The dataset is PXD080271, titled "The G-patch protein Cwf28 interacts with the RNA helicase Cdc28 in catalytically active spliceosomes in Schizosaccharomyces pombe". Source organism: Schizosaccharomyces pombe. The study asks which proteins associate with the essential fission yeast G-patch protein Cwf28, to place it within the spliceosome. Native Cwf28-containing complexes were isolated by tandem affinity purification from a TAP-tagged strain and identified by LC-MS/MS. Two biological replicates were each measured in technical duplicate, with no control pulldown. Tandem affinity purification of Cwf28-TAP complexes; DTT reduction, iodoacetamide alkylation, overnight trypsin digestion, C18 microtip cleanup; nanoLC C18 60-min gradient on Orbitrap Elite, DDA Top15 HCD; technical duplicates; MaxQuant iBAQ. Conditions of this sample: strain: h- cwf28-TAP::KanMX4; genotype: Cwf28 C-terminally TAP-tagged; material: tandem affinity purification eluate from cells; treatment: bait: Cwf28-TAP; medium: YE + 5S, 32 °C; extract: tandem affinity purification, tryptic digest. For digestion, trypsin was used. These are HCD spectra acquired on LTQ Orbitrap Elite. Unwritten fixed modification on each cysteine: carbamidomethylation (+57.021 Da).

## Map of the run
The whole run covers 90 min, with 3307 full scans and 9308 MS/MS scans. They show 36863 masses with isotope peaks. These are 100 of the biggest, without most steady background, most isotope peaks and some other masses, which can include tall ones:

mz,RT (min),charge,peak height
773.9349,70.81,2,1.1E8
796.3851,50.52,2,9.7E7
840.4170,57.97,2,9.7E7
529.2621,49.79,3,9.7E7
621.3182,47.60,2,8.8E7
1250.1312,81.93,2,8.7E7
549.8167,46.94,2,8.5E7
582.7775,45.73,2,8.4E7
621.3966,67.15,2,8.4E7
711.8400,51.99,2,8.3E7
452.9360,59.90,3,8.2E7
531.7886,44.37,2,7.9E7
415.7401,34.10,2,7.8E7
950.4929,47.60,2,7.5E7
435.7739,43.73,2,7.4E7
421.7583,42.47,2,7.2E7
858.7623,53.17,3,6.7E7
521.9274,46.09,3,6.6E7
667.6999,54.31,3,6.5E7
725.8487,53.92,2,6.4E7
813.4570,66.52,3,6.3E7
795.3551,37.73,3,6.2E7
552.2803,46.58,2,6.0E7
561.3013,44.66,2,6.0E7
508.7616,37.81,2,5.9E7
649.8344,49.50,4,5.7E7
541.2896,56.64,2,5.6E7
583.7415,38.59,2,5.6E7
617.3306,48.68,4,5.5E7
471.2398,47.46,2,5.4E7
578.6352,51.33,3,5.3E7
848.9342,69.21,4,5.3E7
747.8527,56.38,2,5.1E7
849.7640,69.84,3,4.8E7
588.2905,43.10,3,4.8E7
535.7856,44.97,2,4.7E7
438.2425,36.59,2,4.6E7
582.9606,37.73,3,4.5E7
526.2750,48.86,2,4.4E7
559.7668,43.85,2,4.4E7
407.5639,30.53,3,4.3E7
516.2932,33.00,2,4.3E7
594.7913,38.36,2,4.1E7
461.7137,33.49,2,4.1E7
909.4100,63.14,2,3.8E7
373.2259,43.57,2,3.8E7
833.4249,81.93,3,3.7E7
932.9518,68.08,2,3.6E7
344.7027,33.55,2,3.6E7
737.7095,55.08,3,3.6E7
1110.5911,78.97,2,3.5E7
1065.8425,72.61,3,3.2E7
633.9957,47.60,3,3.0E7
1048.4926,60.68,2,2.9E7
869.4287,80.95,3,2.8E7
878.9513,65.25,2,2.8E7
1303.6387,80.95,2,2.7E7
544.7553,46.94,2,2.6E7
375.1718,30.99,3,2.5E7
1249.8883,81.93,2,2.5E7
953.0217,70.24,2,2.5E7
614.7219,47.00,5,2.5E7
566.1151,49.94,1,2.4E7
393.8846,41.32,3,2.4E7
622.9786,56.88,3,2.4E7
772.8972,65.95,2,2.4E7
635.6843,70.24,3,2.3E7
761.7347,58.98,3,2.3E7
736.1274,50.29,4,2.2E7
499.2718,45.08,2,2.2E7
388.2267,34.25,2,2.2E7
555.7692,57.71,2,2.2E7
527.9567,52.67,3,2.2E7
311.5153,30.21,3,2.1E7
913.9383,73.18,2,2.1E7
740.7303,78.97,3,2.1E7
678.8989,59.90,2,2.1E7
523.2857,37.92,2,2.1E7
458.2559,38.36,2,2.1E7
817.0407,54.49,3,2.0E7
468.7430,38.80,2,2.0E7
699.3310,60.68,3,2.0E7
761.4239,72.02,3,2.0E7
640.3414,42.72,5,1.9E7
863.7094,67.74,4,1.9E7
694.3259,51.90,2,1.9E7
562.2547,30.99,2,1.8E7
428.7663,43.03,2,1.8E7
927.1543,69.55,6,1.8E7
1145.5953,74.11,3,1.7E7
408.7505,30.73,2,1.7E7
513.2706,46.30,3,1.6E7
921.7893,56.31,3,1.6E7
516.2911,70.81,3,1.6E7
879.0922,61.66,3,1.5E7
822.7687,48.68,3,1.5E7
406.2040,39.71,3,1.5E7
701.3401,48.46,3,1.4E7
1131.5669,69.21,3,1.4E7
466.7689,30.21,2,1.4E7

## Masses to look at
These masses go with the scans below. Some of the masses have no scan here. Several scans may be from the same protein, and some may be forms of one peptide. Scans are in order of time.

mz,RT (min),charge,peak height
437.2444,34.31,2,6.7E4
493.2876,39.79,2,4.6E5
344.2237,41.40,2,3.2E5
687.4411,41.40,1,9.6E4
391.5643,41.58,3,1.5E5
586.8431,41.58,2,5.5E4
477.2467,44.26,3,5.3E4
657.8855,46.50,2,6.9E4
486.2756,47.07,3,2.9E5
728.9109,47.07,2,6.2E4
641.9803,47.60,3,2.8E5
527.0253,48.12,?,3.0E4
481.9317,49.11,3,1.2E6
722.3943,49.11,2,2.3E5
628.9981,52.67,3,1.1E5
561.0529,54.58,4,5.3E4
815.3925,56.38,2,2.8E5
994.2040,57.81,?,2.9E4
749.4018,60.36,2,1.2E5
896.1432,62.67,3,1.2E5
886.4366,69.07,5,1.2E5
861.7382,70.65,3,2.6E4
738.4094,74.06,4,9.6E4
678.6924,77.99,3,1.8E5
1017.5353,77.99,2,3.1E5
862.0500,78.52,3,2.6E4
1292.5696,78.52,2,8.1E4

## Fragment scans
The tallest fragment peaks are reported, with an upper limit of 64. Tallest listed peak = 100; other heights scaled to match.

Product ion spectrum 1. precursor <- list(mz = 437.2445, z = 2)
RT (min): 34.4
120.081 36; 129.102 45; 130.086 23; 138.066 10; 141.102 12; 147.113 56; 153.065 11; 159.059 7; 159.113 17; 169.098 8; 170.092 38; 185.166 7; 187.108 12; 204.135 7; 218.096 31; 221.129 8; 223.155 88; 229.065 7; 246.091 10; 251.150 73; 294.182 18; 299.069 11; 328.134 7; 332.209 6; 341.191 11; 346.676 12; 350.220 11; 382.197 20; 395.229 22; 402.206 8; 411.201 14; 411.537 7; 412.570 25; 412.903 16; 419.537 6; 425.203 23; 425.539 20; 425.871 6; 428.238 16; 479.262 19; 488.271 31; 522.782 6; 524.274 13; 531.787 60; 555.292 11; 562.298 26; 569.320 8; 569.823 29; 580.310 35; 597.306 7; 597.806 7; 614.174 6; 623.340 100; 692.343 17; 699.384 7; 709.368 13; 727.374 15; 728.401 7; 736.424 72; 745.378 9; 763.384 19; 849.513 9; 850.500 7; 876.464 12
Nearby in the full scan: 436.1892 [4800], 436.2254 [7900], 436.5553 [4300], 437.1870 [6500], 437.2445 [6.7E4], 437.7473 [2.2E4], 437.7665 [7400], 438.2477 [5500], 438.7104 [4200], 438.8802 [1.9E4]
Annotated peaks: y1 +K at 147.113, y2 +F at 294.182, y3 +T at 395.229, y4 +E at 524.274, y5 +V at 623.340, y6 +I at 736.424, b2 +HI at 251.150, b3 +V at 350.220, b4 +E at 479.262, b5 +T at 580.310, b6 +F at 727.374, y1-18 at 129.102, y1-17 at 130.086, b3-18 at 332.209, b5-18 at 562.298, b6-18 at 709.368, a2 at 223.155, a6 at 699.384, parent-18(2+) at 428.238, immonium F at 120.081
Candidate: HIVETFK
ID confidence: firm

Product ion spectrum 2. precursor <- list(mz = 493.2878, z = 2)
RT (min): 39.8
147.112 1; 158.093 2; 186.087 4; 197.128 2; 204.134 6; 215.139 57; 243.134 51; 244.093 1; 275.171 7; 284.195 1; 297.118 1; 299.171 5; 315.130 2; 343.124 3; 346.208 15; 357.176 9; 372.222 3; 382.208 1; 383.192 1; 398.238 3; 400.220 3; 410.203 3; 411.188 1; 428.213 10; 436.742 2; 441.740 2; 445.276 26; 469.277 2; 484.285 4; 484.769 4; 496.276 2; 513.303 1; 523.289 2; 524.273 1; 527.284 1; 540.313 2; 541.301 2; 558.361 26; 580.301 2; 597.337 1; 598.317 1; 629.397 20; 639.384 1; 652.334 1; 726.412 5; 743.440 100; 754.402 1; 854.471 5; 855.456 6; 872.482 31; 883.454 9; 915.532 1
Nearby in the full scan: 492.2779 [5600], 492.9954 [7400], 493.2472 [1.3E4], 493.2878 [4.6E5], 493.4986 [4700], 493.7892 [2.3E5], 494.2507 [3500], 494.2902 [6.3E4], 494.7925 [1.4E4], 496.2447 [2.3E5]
Annotated peaks: y1 +K at 147.112, y2 +G at 204.134, y3 +A at 275.171, y4 +A at 346.208, y5 +V at 445.276, y6 +I at 558.361, y7 +A at 629.397, y8 +N at 743.440, y8(2+) at 372.222, y9 +E at 872.482, y9(2+) at 436.742, b2 +LE at 243.134, b3 +N at 357.176, b4 +A at 428.213, b5 +I at 541.301, y8-17 at 726.412, y9-18 at 854.471, y9-17 at 855.456, b4-18 at 410.203, b4-17 at 411.188, b5-18 at 523.289, b5-17 at 524.273, a2 at 215.139, a4 at 400.220, a5 at 513.303, parent-18(2+) at 484.285, parent-17(2+) at 484.769, internal NA-28 at 158.093, internal NA at 186.087, internal EN at 244.093, internal AIV at 284.195, internal ENA-18 at 297.118, internal NAI at 299.171, internal ENA at 315.130, internal NAIV at 398.238
Candidate: LENAIVAAGK
ID confidence: firm

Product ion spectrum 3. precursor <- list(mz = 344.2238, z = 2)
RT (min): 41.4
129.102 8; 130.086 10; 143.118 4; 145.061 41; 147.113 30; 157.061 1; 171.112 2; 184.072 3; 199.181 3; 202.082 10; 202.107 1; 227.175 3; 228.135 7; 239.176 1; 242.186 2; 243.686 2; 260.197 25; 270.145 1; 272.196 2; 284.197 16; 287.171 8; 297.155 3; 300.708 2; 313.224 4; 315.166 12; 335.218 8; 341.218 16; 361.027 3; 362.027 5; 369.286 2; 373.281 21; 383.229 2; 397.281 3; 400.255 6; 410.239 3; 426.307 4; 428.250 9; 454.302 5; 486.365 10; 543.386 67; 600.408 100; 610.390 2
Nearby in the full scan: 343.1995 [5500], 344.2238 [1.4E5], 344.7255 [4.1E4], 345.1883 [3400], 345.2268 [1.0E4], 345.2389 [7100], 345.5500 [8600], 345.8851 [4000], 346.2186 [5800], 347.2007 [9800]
Annotated peaks: y1 +K at 147.113, y2 +I at 260.197, y3 +L at 373.281, y4 +L at 486.365, y4(2+) at 243.686, y5 +G at 543.386, y5(2+) at 272.196, y6 +G at 600.408, y6(2+) at 300.708, b2 +SG at 145.061, b3 +G at 202.082, b4 +L at 315.166, b5 +L at 428.250, y1-18 at 129.102, y1-17 at 130.086, y2-18 at 242.186, b3-18 at 184.072, b4-18 at 297.155, b5-18 at 410.239, a4 at 287.171, a5 at 400.255, parent-18(2+) at 335.218, internal GL-28 at 143.118, internal GL at 171.112, internal LL-28 at 199.181, internal LL at 227.175, internal GGL at 228.135, internal GLL at 284.197, internal GGLL at 341.218, internal GLLI at 397.281
Candidate: SGGLLIK
ID confidence: firm

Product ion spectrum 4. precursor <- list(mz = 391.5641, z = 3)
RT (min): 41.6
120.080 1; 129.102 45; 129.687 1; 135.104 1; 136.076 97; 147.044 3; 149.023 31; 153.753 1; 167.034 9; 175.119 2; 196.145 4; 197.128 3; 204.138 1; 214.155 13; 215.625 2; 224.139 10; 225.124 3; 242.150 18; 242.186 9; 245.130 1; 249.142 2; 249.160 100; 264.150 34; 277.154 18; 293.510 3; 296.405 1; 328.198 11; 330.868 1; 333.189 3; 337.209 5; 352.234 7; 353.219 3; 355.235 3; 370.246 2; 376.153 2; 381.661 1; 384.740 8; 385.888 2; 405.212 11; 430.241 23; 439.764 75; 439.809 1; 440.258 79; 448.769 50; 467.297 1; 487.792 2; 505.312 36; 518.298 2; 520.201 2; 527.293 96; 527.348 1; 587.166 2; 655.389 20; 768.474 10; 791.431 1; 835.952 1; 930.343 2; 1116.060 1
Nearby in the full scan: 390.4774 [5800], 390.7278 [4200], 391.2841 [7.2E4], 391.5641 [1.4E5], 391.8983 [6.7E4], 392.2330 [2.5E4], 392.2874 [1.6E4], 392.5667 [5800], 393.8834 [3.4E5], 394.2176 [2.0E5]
Annotated peaks: y1 +R at 175.119, y3 +GT at 333.189, y4 +P at 430.241, y4(2+) at 215.625, y5 +P at 527.293, y5(2+) at 264.150, y6 +K at 655.389, y6(2+) at 328.198, y7 +L at 768.474, y7(2+) at 384.740, y8(2+) +Q at 448.769, y9(2+) +I at 505.312, y9(3+) at 337.209, b2 +YI at 277.154, b3 +Q at 405.212, b4 +L at 518.298, y8-18(2+) at 439.764, b8-18(2+) at 440.258, a2 at 249.160, parent-17(3+) at 385.888, internal IQ-28 at 214.155, internal IQ at 242.150, internal LK at 242.186, internal IQL at 355.235, internal QLK at 370.246, internal QLKP at 467.297, immonium Y at 136.076
Candidate: YIQLKPPGTR
ID confidence: firm

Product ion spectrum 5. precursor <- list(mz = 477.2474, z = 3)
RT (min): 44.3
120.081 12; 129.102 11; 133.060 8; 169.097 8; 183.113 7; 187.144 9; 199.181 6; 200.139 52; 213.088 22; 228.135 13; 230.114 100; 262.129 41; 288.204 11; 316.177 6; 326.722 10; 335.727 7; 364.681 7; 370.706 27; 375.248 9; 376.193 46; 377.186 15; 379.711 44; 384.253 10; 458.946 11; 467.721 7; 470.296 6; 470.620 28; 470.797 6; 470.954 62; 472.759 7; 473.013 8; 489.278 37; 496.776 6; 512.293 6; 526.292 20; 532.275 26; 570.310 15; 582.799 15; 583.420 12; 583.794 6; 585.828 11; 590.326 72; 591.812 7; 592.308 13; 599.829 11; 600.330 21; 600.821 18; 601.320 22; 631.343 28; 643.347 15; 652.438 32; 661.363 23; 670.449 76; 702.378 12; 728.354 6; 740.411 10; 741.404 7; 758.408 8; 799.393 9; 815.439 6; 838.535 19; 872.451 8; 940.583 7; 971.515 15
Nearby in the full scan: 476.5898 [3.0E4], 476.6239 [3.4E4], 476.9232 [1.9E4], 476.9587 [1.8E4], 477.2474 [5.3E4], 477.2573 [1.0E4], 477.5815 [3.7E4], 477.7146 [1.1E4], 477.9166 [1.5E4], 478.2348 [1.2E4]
Annotated peaks: y2 +LR at 288.204, y4 +ED at 532.275, y5 +V at 631.343, y5(2+) at 316.177, y6 +A at 702.378, b6 at 728.354, b6(2+) at 364.681, b7 +A at 799.393
Candidate: DKLDQQAVEDLR
ID confidence: good

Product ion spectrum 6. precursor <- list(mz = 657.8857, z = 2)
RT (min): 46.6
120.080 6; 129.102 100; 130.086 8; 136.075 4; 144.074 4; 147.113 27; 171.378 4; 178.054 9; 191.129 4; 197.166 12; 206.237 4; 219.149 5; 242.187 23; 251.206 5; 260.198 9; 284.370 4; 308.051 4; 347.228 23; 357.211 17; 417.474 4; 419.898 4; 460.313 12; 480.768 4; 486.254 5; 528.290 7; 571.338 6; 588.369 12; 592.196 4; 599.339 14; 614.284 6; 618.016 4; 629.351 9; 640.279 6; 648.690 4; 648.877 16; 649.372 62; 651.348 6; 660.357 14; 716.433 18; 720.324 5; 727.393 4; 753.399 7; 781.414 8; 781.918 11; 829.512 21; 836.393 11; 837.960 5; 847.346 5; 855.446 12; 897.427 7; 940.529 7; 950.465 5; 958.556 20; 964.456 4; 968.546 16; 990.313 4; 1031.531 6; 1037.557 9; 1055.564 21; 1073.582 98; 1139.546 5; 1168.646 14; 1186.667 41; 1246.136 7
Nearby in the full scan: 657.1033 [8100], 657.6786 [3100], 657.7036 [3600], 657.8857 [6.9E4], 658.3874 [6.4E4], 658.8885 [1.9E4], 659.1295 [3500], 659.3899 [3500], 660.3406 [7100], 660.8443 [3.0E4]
Annotated peaks: y1 +K at 147.113, y2 +L at 260.198, y3 +S at 347.228, y4 +L at 460.313, y5 +Q at 588.369, y6 +Q at 716.433, y7 +I at 829.512, y8 +E at 958.556, y9 +D at 1073.582, y10 +I at 1186.667, b2 +KI at 242.187, b3 +D at 357.211, b4 +E at 486.254, b5 +I at 599.339, b6 +Q at 727.393, b7 +Q at 855.446, b8 +L at 968.546, b9 +S at 1055.564, b9(2+) at 528.290, b10 +L at 1168.646, y1-18 at 129.102, y1-17 at 130.086, y5-17 at 571.338, b9-18 at 1037.557, parent-18(2+) at 648.877, parent-17(2+) at 649.372
Candidate: KIDEIQQLSLK
ID confidence: firm

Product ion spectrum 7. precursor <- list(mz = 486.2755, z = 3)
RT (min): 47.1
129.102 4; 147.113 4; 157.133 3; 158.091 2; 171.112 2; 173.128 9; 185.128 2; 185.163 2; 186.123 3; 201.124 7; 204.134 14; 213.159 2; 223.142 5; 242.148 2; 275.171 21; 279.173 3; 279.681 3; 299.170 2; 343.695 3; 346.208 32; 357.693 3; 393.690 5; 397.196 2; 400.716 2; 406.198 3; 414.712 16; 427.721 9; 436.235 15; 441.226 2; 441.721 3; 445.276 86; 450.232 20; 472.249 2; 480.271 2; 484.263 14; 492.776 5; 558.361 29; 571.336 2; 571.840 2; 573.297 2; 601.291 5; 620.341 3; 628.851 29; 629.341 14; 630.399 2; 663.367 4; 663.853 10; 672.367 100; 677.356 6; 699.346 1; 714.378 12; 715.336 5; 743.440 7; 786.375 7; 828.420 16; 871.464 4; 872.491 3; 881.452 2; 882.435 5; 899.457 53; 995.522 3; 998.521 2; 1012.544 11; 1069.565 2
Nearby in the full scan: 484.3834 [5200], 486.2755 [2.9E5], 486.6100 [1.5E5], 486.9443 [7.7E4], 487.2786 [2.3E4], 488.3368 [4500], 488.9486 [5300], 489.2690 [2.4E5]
Against scan 2, the neutral mass is about 471.24 Da heavier. The peaks in common include that scan's y1, y2, y3, y4, y5, y6, y8 and y9. Moved by the same mass, divided by the ion's charge: that scan's b2 to 714.378 (b6 here), b3 to 828.420 (b7 here), b4 to 899.457 (b8 here), b5 to 1012.544 (b9 here), y9(2+) to 672.367 (y13(2+) here).
Annotated peaks: y1 +K at 147.113, y2 +G at 204.134, y3 +A at 275.171, y4 +A at 346.208, y5 +V at 445.276, y5(2+) at 223.142, y6 +I at 558.361, y6(2+) at 279.681, y8 +NA at 743.440, y9 +E at 872.491, y11(2+) +RL at 571.336, y12(2+) +D at 628.851, y13(2+) +S at 672.367, b2 +LS at 201.124, b4 +DR at 472.249, b6 +LE at 714.378, b6(2+) at 357.693, b7 +N at 828.420, b7(2+) at 414.712, b8 +A at 899.457, b8(2+) at 450.232, b9 +I at 1012.544, y1-18 at 129.102, y2-18 at 186.123, y12-17(2+) at 620.341, y13-18(2+) at 663.367, y13-17(2+) at 663.853, b7-17(2+) at 406.198, b8-18 at 881.452, b8-17 at 882.435, b8-18(2+) at 441.226, b8-17(2+) at 441.721, b9-17 at 995.522, a2 at 173.128, a8 at 871.464, parent-18(3+) at 480.271, internal AI-28 at 157.133, internal VA at 171.112, internal AI at 185.128, internal IV-28 at 185.163, internal IV at 213.159, internal VAA at 242.148, internal NAI at 299.170, y11(2+) M+1 at 571.840
Candidate: LSDRLENAIVAAGK
ID confidence: firm

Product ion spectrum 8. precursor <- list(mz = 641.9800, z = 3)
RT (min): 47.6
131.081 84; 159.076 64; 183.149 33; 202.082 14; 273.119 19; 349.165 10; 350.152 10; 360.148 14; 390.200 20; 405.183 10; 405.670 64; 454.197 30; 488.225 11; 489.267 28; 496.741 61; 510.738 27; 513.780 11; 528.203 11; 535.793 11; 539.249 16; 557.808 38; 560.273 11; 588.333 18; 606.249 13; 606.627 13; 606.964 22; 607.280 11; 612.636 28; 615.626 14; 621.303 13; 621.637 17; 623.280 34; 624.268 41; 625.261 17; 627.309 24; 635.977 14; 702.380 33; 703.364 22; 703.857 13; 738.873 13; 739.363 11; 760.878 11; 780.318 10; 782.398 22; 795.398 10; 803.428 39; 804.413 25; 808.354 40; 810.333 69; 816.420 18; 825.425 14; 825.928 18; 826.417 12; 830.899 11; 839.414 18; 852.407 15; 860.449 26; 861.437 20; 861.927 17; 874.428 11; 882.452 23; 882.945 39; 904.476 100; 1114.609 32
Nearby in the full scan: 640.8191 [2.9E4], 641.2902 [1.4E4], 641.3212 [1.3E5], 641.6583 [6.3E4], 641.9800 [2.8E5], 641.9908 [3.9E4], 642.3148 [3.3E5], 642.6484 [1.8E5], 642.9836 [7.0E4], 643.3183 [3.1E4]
Annotated peaks: no ion series assigned
Candidate: none found

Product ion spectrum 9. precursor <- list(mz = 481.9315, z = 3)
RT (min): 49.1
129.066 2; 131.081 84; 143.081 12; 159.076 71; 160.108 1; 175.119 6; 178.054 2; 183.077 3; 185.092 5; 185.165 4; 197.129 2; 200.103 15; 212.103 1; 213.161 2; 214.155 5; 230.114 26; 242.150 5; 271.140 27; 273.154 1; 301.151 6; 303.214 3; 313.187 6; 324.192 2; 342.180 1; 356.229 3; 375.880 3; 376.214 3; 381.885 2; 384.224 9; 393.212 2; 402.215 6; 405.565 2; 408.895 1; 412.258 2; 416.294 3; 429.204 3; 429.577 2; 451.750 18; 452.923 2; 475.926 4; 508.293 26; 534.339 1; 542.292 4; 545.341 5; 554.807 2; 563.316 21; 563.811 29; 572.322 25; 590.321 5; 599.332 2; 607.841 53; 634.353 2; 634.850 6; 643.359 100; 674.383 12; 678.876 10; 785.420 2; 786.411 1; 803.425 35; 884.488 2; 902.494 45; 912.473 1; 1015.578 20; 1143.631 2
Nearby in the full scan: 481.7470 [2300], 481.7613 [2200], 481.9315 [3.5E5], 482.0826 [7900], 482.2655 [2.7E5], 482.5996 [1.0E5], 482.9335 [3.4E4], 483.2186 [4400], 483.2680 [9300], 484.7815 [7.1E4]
Annotated peaks: y1 +R at 175.119, y2 +K at 303.214, y3 +L at 416.294, y4 +E at 545.341, y5 +E at 674.383, y6 +E at 803.425, y6(2+) at 402.215, y7 +V at 902.494, y7(2+) at 451.750, y8 +I at 1015.578, y8(2+) at 508.293, y9 +Q at 1143.631, y9(2+) at 572.322, y10(2+) +A at 607.841, y10(3+) at 405.565, y11(2+) +A at 643.359, y12(2+) +A at 678.876, y12(3+) at 452.923, b2 +SA at 159.076, b3 +A at 230.114, b4 +A at 301.151, b5 +Q at 429.204, b6 +I at 542.292, y6-18 at 785.420, y6-18(2+) at 393.212, y7-18 at 884.488, y9-18(2+) at 563.316, y9-17(2+) at 563.811, y10-17(2+) at 599.332, y11-18(2+) at 634.353, y11-17(2+) at 634.850, b3-18 at 212.103, a2 at 131.081, a4 at 273.154, parent-18(3+) at 475.926, internal AA at 143.081, internal IV-28 at 185.165, internal AQ at 200.103, internal IV at 213.161, internal QI-28 at 214.155, internal QI at 242.150, internal AAQ at 271.140, internal AQI at 313.187, internal AAQI at 384.224, internal AQIV at 412.258
Candidate: SAAAQIVEEELKR
ID confidence: firm

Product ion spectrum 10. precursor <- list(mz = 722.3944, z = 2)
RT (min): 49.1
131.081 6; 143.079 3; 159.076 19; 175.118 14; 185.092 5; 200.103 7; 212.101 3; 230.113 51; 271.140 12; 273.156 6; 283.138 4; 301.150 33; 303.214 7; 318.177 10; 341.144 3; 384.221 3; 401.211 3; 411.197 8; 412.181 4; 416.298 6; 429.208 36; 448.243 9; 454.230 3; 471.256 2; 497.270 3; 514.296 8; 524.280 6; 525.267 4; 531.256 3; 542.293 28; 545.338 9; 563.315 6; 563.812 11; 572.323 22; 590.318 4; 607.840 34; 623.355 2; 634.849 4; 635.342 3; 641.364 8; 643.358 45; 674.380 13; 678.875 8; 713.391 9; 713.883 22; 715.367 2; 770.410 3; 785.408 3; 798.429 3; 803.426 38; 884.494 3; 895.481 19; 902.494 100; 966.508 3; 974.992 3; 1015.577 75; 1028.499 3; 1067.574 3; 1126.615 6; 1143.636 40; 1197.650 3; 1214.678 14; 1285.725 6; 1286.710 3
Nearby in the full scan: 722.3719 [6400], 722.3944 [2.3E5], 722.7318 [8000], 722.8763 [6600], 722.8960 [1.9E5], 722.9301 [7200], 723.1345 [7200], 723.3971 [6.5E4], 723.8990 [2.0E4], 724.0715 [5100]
Same neutral mass as scan 9, in a different charge state and at about the same time. The peaks in common include scan 9's y6, y7, y8, y9, y9(2+), y10(2+), y11(2+) and y12(2+).
Annotated peaks: y1 +R at 175.118, y2 +K at 303.214, y3 +L at 416.298, y4 +E at 545.338, y5 +E at 674.380, y6 +E at 803.426, y7 +V at 902.494, y8 +I at 1015.577, y9 +Q at 1143.636, y9(2+) at 572.323, y10 +A at 1214.678, y10(2+) at 607.840, y11 +A at 1285.725, y11(2+) at 643.358, y12(2+) +A at 678.875, b2 +SA at 159.076, b3 +A at 230.113, b4 +A at 301.150, b5 +Q at 429.208, b6 +I at 542.293, b7 +V at 641.364, b8 +E at 770.410, b10 +EE at 1028.499, b12(2+) +LK at 635.342, y6-18 at 785.408, y9-17 at 1126.615, y9-18(2+) at 563.315, y9-17(2+) at 563.812, y10-17 at 1197.650, y11-17(2+) at 634.849, b3-18 at 212.101, b4-18 at 283.138, b5-18 at 411.197, b5-17 at 412.181, b6-18 at 524.280, b6-17 at 525.267, b7-18 at 623.355, a2 at 131.081, a4 at 273.156, a5 at 401.211, a6 at 514.296, parent-18(2+) at 713.391, parent-17(2+) at 713.883, internal AQ at 200.103, internal AAQ at 271.140, internal AAQI at 384.221
Candidate: SAAAQIVEEELKR
ID confidence: firm

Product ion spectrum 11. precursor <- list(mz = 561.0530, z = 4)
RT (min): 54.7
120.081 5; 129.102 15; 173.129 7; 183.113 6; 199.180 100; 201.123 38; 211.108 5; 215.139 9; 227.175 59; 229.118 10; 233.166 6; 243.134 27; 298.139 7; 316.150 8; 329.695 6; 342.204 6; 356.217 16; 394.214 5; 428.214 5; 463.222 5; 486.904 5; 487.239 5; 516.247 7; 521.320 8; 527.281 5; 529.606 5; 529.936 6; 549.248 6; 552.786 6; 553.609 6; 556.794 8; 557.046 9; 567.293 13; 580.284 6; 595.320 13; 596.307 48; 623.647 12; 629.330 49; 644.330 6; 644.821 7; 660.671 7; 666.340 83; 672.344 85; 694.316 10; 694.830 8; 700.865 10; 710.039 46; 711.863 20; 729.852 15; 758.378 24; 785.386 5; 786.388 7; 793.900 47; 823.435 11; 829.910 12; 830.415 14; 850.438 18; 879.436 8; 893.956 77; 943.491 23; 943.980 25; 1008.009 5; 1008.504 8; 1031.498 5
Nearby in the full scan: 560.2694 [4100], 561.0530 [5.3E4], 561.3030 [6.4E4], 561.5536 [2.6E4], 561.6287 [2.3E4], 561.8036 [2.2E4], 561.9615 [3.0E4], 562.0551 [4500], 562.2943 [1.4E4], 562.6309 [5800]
Annotated peaks: y4 at 521.320, y5(2+) +H at 329.695, y6(2+) +E at 394.214, y8 +DE at 1031.498, y8(2+) at 516.247, y10(2+) +QK at 644.330, y11(2+) +L at 700.865, y12(2+) +D at 758.378, y13(2+) +A at 793.900, y13(3+) at 529.606, y14(2+) +L at 850.438, y14(3+) at 567.293, y15(2+) +S at 893.956, y15(3+) at 596.307, y16(2+) +V at 943.491, y16(3+) at 629.330, y17(2+) +E at 1008.009, y17(3+) at 672.344, y18(3+) +L at 710.039, b2 +IL at 227.175, b3 +E at 356.217, y1-18 at 129.102, y13-17(2+) at 785.386, a2 at 199.180, parent-17(4+) at 556.794, internal SL-28 at 173.129, internal SL-18 at 183.113, internal SL at 201.123, internal EV-18 at 211.108, internal LE-28 at 215.139, internal EV at 229.118, internal LE at 243.134, internal EVS-18 at 298.139, internal EVS at 316.150, internal LEV at 342.204, internal ADLQ at 428.214, immonium F at 120.081, y13(3+) M+1 at 529.936, parent-17(4+) M+1 at 557.046, y17(2+) M+1 at 1008.504
Candidate: ILEVSLADLQKDEEHAFRK
ID confidence: firm

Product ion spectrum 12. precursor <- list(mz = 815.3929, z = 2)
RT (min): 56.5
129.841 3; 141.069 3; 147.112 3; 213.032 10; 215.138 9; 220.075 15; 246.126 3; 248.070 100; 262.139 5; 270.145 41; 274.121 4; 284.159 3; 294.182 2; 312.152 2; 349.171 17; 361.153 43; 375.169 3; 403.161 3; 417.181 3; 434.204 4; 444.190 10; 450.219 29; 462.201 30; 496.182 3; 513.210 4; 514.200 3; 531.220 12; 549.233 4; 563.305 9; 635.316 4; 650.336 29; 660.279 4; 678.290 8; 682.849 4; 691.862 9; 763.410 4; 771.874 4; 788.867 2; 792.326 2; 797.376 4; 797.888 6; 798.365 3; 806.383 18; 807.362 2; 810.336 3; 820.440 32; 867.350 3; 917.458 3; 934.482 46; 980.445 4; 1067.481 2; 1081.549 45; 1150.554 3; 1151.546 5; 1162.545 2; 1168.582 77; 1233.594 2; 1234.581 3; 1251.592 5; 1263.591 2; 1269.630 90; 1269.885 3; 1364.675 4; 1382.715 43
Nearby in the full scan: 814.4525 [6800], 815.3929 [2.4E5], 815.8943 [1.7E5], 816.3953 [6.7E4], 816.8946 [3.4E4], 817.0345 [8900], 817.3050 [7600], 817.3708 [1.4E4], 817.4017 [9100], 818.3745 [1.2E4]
Annotated peaks: y1 +K at 147.112, y2 +D at 262.139, y3 +S at 349.171, y4 +T at 450.219, y5 +I at 563.305, y6 +S at 650.336, y8 +GL at 820.440, y9 +N at 934.482, y10 +F at 1081.549, y11 +S at 1168.582, y12 +T at 1269.630, y12(2+) at 635.316, y13 +L at 1382.715, y13(2+) at 691.862, y14(2+) +C at 771.874, b2 +SC at 248.070, b3 +L at 361.153, b4 +T at 462.201, b5 +S at 549.233, b7 +FN at 810.336, b9 +GL at 980.445, b10 +S at 1067.481, y9-17 at 917.458, y11-17 at 1151.546, y13-18(2+) at 682.849, b4-18 at 444.190, b5-18 at 531.220, b6-18 at 678.290, b7-18 at 792.326, b11-18 at 1162.545, b12-18 at 1263.591, a2 at 220.075, a4 at 434.204, parent-18(2+) at 806.383, internal LT at 215.138, internal CL-28 at 246.126, internal CL at 274.121, internal CLT at 375.169
Candidate: SCLTSFNGLSITSDK
ID confidence: firm

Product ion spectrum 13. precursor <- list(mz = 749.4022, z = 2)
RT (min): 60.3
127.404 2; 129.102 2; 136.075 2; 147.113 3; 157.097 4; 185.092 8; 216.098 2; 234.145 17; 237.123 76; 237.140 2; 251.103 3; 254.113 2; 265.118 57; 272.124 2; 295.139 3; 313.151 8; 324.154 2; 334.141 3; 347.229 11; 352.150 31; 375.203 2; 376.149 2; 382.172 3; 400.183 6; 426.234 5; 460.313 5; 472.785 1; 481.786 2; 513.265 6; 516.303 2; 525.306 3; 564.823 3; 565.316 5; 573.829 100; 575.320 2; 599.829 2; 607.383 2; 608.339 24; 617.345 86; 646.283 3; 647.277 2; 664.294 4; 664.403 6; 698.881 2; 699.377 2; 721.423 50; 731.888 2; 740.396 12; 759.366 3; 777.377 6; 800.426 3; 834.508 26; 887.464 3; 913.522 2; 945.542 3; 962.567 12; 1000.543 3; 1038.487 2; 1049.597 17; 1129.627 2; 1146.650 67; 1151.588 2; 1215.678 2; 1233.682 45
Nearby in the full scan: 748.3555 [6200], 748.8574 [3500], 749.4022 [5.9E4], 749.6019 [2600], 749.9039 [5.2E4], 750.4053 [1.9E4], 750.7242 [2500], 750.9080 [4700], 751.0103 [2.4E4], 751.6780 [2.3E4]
Annotated peaks: y1 +K at 147.113, y2 +S at 234.145, y3 +L at 347.229, y4 +I at 460.313, y5 +F at 607.383, y6 +G at 664.403, y7 +G at 721.423, y8 +I at 834.508, y9 +Q at 962.567, y9(2+) at 481.786, y10 +S at 1049.597, y10(2+) at 525.306, y11 +P at 1146.650, y11(2+) at 573.829, y12 +S at 1233.682, y12(2+) at 617.345, y13(2+) +Y at 698.881, b2 +TY at 265.118, b3 +S at 352.150, b6 +PSQ at 664.294, b7 +I at 777.377, b10 +GGF at 1038.487, y1-18 at 129.102, y9-17 at 945.542, y9-18(2+) at 472.785, y11-17 at 1129.627, y11-18(2+) at 564.823, y11-17(2+) at 565.316, y12-18 at 1215.678, y12-18(2+) at 608.339, b3-18 at 334.141, b6-18 at 646.283, b7-18 at 759.366, a2 at 237.123, a3 at 324.154, parent-18(2+) at 740.396, internal SP-28 at 157.097, internal SP at 185.092, internal SQ at 216.098, internal YS at 251.103, internal SPS-18 at 254.113, internal SPS at 272.124, internal PSQ-18 at 295.139, internal PSQ at 313.151, internal IGGF at 375.203, internal SPSQ at 400.183, internal PSQI at 426.234, immonium Y at 136.075, y13(2+) M+1 at 699.377
Candidate: TYSPSQIGGFILSK
ID confidence: firm

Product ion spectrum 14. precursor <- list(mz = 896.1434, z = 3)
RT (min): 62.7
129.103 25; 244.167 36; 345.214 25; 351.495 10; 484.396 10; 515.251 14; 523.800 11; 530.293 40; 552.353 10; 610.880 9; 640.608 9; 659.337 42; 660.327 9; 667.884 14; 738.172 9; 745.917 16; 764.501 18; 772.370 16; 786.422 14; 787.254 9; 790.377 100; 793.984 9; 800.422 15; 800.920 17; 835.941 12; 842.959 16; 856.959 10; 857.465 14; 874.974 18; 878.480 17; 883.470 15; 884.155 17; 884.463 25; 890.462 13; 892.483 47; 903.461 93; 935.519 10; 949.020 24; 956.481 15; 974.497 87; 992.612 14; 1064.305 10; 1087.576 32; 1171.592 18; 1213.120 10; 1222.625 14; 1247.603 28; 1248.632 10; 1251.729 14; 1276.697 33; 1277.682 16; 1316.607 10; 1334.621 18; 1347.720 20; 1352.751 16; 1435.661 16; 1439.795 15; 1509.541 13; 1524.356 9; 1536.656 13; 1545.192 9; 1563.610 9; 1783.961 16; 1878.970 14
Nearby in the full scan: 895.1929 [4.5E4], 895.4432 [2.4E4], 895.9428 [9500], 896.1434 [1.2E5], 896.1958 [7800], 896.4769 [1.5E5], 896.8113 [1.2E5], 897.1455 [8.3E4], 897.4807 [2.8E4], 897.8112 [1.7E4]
Annotated peaks: y2 +PK at 244.167, y3 +T at 345.214, y5 +GQ at 530.293, y6 +E at 659.337, y7 +M at 790.377, y8 +I at 903.461, y9 +A at 974.497, y10 +L at 1087.576, y11 +C at 1247.603, y12 +S at 1334.621, b8 at 764.501, b10 +DL at 992.612, b13 +GTT at 1251.729, b15 +TS at 1439.795, b16(2+) +C at 800.422, b17(2+) +L at 856.959, b18 +A at 1783.961, b18(2+) at 892.483, b19(2+) +I at 949.020, b23(2+) at 1171.592, y1-18 at 129.103, y7-18 at 772.370, y9-18 at 956.481, b14-18(2+) at 667.884, b18-18(2+) at 883.470, b24-18(2+) at 1213.120, parent-17(3+) at 890.462, b16(2+) M+1 at 800.920, b17(2+) M+1 at 857.465
Candidate: VKGPVIGIDLGTTTSCLAIMEGQTPK
ID confidence: firm

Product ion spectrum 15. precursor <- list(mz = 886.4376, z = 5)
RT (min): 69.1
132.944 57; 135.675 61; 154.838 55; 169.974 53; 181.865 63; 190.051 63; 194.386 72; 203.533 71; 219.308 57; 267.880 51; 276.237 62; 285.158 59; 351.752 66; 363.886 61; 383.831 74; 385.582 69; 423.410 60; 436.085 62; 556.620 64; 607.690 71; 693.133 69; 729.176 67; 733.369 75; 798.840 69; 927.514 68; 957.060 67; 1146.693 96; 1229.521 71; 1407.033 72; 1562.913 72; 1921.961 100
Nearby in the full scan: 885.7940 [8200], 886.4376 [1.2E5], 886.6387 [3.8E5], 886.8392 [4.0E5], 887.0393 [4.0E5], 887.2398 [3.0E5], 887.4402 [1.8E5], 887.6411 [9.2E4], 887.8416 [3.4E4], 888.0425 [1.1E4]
Annotated peaks: no ion series assigned
Candidate: unknown

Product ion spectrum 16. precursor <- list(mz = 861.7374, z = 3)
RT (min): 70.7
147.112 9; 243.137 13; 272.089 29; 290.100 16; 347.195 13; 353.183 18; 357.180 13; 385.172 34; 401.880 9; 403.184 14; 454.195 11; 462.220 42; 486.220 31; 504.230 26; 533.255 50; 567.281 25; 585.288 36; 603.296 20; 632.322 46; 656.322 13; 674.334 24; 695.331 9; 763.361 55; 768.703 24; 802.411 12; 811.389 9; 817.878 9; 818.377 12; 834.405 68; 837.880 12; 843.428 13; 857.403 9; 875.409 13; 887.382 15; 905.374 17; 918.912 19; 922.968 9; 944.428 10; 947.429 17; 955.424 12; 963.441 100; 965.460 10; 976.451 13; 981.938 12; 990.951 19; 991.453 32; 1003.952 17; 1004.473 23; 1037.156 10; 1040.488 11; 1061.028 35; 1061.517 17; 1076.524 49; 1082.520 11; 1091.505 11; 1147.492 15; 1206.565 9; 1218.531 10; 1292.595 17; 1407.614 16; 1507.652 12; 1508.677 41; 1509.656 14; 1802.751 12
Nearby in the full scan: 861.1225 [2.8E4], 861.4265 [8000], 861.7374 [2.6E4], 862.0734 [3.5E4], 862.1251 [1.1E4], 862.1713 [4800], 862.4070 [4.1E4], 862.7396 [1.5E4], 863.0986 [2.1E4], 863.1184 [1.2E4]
Annotated peaks: y1 +K at 147.112, y3 +AE at 347.195, y4 +D at 462.220, y5 +A at 533.255, y6 +V at 632.322, y7 +M at 763.361, y8 +A at 834.405, y9 +E at 963.441, y10 +I at 1076.524, y12 +SE at 1292.595, y13 +D at 1407.614, y14 +T at 1508.677, y15(2+) +L at 811.389, y19(2+) at 955.424, y20(2+) +A at 990.951, y21(2+) +V at 1040.488, b3 +DSS at 290.100, b4 +I at 403.184, b5 +T at 504.230, b6 +V at 603.296, b7 +A at 674.334, b9 +GS at 818.377, b16 at 1507.652, y20-18(2+) at 981.938, y22-17(2+) at 1082.520, b3-18 at 272.089, b4-18 at 385.172, b5-18 at 486.220, b6-18 at 585.288, b7-18 at 656.322, b11-18 at 944.428, y20(2+) M+1 at 991.453
Candidate: DSSITVAGSSGLTDSEIEAMVADAEK
ID confidence: firm

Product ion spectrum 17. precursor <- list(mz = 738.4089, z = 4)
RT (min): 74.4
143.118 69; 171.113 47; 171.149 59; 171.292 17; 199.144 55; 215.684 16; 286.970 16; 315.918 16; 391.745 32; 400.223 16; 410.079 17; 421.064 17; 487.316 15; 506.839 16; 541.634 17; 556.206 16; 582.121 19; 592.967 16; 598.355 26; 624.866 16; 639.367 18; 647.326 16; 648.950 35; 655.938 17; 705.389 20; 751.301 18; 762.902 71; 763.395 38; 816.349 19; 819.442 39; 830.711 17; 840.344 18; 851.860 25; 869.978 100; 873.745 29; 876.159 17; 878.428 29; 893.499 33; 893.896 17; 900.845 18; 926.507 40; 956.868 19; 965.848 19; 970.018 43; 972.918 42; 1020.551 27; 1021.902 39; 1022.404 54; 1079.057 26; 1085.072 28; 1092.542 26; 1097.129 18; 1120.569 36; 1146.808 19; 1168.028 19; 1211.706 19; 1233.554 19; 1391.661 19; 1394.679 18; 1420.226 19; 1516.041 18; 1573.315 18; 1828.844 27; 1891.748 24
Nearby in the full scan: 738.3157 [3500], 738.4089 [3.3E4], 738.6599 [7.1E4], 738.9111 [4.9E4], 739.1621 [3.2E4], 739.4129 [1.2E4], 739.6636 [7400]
Annotated peaks: no ion series assigned
Candidate: unidentified

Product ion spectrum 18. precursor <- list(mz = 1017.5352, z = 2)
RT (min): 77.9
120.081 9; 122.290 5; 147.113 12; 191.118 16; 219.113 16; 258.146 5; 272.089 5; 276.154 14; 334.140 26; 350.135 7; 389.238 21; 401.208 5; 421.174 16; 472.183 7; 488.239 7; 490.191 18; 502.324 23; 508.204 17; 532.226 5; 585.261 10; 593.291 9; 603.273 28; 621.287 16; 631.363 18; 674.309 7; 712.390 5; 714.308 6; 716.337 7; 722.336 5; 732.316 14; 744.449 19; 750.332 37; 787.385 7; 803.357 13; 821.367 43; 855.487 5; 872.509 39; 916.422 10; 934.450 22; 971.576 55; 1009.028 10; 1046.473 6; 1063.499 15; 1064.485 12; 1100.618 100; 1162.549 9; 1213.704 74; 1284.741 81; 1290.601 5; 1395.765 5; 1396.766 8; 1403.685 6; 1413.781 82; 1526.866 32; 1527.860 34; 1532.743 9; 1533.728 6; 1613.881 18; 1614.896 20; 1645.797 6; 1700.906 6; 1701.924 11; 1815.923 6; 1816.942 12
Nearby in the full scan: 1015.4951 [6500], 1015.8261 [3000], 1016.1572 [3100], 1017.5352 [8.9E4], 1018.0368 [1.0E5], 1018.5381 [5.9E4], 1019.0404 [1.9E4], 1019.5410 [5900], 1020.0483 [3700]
Annotated peaks: y1 +K at 147.113, y2 +E at 276.154, y3 +L at 389.238, y4 +L at 502.324, y5 +E at 631.363, y6 +L at 744.449, y7 +Q at 872.509, y8 +V at 971.576, y9 +E at 1100.618, y10 +L at 1213.704, y11 +A at 1284.741, y12 +E at 1413.781, y13 +L at 1526.866, b2 +AF at 219.113, b3 +D at 334.140, b4 +S at 421.174, b5 +S at 508.204, b6 +L at 621.287, b7 +E at 750.332, b8 +A at 821.367, b9 +L at 934.450, b10 +E at 1063.499, b14 at 1532.743, y2-18 at 258.146, y7-17 at 855.487, y12-18 at 1395.765, y12-17 at 1396.766, b5-18 at 490.191, b6-18 at 603.273, b7-18 at 732.316, b8-18 at 803.357, a2 at 191.118, a6 at 593.291, a7 at 722.336, parent-17(2+) at 1009.028, internal FDS at 350.135, immonium F at 120.081, y13 M+1 at 1527.860
Candidate: AFDSSLEALEVQLELLEK
ID confidence: firm

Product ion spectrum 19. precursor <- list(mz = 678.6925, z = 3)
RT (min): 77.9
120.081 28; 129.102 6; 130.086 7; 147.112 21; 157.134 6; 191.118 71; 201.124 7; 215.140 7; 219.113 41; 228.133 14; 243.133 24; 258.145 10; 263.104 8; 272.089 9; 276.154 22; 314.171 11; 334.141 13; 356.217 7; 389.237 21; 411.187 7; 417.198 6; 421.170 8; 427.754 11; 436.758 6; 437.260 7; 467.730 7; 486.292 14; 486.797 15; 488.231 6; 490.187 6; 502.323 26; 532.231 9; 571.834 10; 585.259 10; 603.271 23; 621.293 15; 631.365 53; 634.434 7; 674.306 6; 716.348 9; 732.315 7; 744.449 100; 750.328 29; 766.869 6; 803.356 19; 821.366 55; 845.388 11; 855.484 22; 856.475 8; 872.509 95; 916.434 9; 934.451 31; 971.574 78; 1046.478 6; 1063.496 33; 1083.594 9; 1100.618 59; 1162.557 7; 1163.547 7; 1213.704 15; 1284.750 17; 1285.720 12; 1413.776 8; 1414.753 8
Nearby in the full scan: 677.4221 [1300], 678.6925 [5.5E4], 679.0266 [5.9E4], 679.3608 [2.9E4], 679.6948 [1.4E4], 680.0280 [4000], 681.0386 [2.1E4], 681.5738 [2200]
Same neutral mass as scan 18, at another charge and at about the same time. The peaks in common include that scan's y5, y6, y7, y8, y9, y10, y11 and y12.
Annotated peaks: y1 +K at 147.112, y2 +E at 276.154, y3 +L at 389.237, y4 +L at 502.323, y5 +E at 631.365, y6 +L at 744.449, y7 +Q at 872.509, y7(2+) at 436.758, y8 +V at 971.574, y8(2+) at 486.292, y9 +E at 1100.618, y10 +L at 1213.704, y11 +A at 1284.750, y12 +E at 1413.776, b2 +AF at 219.113, b3 +D at 334.141, b4 +S at 421.170, b6 +SL at 621.293, b7 +E at 750.328, b8 +A at 821.366, b9 +L at 934.451, b10 +E at 1063.496, b11 +V at 1162.557, y1-18 at 129.102, y1-17 at 130.086, y2-18 at 258.145, y7-17 at 855.484, y7-18(2+) at 427.754, y9-17 at 1083.594, b5-18 at 490.187, b6-18 at 603.271, b7-18 at 732.315, b8-18 at 803.356, b9-18 at 916.434, a2 at 191.118, internal SL at 201.124, internal LE-28 at 215.140, internal VQ at 228.133, internal LE at 243.133, internal FD at 263.104, internal LEA at 314.171, internal LEL at 356.217, internal SSLE at 417.198, immonium F at 120.081, y8(2+) M+1 at 486.797
Candidate: AFDSSLEALEVQLELLEK
ID confidence: firm

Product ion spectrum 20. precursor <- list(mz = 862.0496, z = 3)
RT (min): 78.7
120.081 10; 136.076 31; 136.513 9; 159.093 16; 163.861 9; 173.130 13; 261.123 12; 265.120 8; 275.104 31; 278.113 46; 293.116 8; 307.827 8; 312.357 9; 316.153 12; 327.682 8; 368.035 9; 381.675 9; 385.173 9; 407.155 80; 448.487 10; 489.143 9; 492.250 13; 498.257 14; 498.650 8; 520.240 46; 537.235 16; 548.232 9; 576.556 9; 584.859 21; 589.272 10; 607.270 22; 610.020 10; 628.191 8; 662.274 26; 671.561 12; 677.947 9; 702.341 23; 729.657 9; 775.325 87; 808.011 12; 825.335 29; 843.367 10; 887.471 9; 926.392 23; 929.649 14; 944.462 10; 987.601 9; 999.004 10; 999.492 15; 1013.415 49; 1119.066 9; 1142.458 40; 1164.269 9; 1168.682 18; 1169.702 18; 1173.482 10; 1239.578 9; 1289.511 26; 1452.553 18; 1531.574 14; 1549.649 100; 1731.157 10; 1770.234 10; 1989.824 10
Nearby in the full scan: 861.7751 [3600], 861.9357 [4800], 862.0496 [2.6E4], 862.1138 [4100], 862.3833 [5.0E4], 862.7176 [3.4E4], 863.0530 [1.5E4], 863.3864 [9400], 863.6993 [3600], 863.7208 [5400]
Annotated peaks: y4 at 548.232, y5 +N at 662.274, y6 +Y at 825.335, y7 +T at 926.392, y8 +S at 1013.415, y9 +E at 1142.458, y12 +PYF at 1549.649, y12(2+) at 775.325, b2 +(+42.01)-SY at 293.116, b3 +N at 407.155, b4 +I at 520.240, b5 +S at 607.270, b2-18 at 275.104, b6-18 at 702.341, a2 at 265.120, internal PY at 261.123, internal YN at 278.113, internal SLD at 316.153, internal PYFE at 537.235, immonium F at 120.081, immonium Y at 136.076
Candidate: (+42.01)-SYNISLDSLPYFESTYNEEDR
ID confidence: firm

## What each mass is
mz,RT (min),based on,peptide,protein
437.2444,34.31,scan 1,HIVETFK,ssc1
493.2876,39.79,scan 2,LENAIVAAGK,cwf7
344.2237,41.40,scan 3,SGGLLIK,cwf7 (or a close relative)
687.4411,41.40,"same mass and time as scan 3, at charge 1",SGGLLIK,cwf7 (or a close relative)
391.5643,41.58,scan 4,YIQLKPPGTR,cwf7
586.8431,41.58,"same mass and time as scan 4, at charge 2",YIQLKPPGTR,cwf7
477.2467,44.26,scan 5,DKLDQQAVEDLR,ssc1
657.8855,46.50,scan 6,KIDEIQQLSLK,ssc1
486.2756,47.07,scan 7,LSDRLENAIVAAGK,cwf7
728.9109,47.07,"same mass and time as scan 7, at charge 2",LSDRLENAIVAAGK,cwf7
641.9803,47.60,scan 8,unlabelled,-
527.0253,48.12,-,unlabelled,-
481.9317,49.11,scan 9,SAAAQIVEEELKR,cwf7
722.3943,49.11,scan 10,SAAAQIVEEELKR,cwf7
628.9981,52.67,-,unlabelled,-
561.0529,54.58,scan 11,ILEVSLADLQKDEEHAFRK,rps102
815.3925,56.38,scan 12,SCLTSFNGLSITSDK,rps102
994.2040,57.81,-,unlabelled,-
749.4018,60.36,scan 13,TYSPSQIGGFILSK,ssc1
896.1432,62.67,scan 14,VKGPVIGIDLGTTTSCLAIMEGQTPK,ssc1
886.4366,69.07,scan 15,unlabelled,-
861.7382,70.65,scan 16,DSSITVAGSSGLTDSEIEAMVADAEK,ssc1
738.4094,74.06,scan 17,unlabelled,-
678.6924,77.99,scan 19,AFDSSLEALEVQLELLEK,cwf7
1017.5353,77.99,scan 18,AFDSSLEALEVQLELLEK,cwf7
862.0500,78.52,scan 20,(+42.01)-SYNISLDSLPYFESTYNEEDR,cwf7
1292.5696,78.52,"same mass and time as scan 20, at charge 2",(+42.01)-SYNISLDSLPYFESTYNEEDR,cwf7

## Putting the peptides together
- Scans 1, 5, 6, 13, 14 and 16: 6 peptides of Iron-sulfur cluster biogenesis chaperone, mitochondrial (ssc1, P22774). These scans cover residues 48-73, 157-170, 282-288, 539-564, 598-609 and 637-647 of its 674 residues.
- Scans 2, 3, 4, 7, 9, 10, 18, 19 and 20: 7 peptides of Pre-mRNA-splicing factor cwf7 (cwf7, Q9USV3). These scans cover residues 2-42, 55-68, 80-89 and 119-136 of its 187 residues. 1 of the peptides could also come from a close relative.
- Scans 11 and 12: 2 peptides of Small ribosomal subunit protein eS1B (rps102, O94438). These scans cover residues 65-83 and 95-109 of its 252 residues.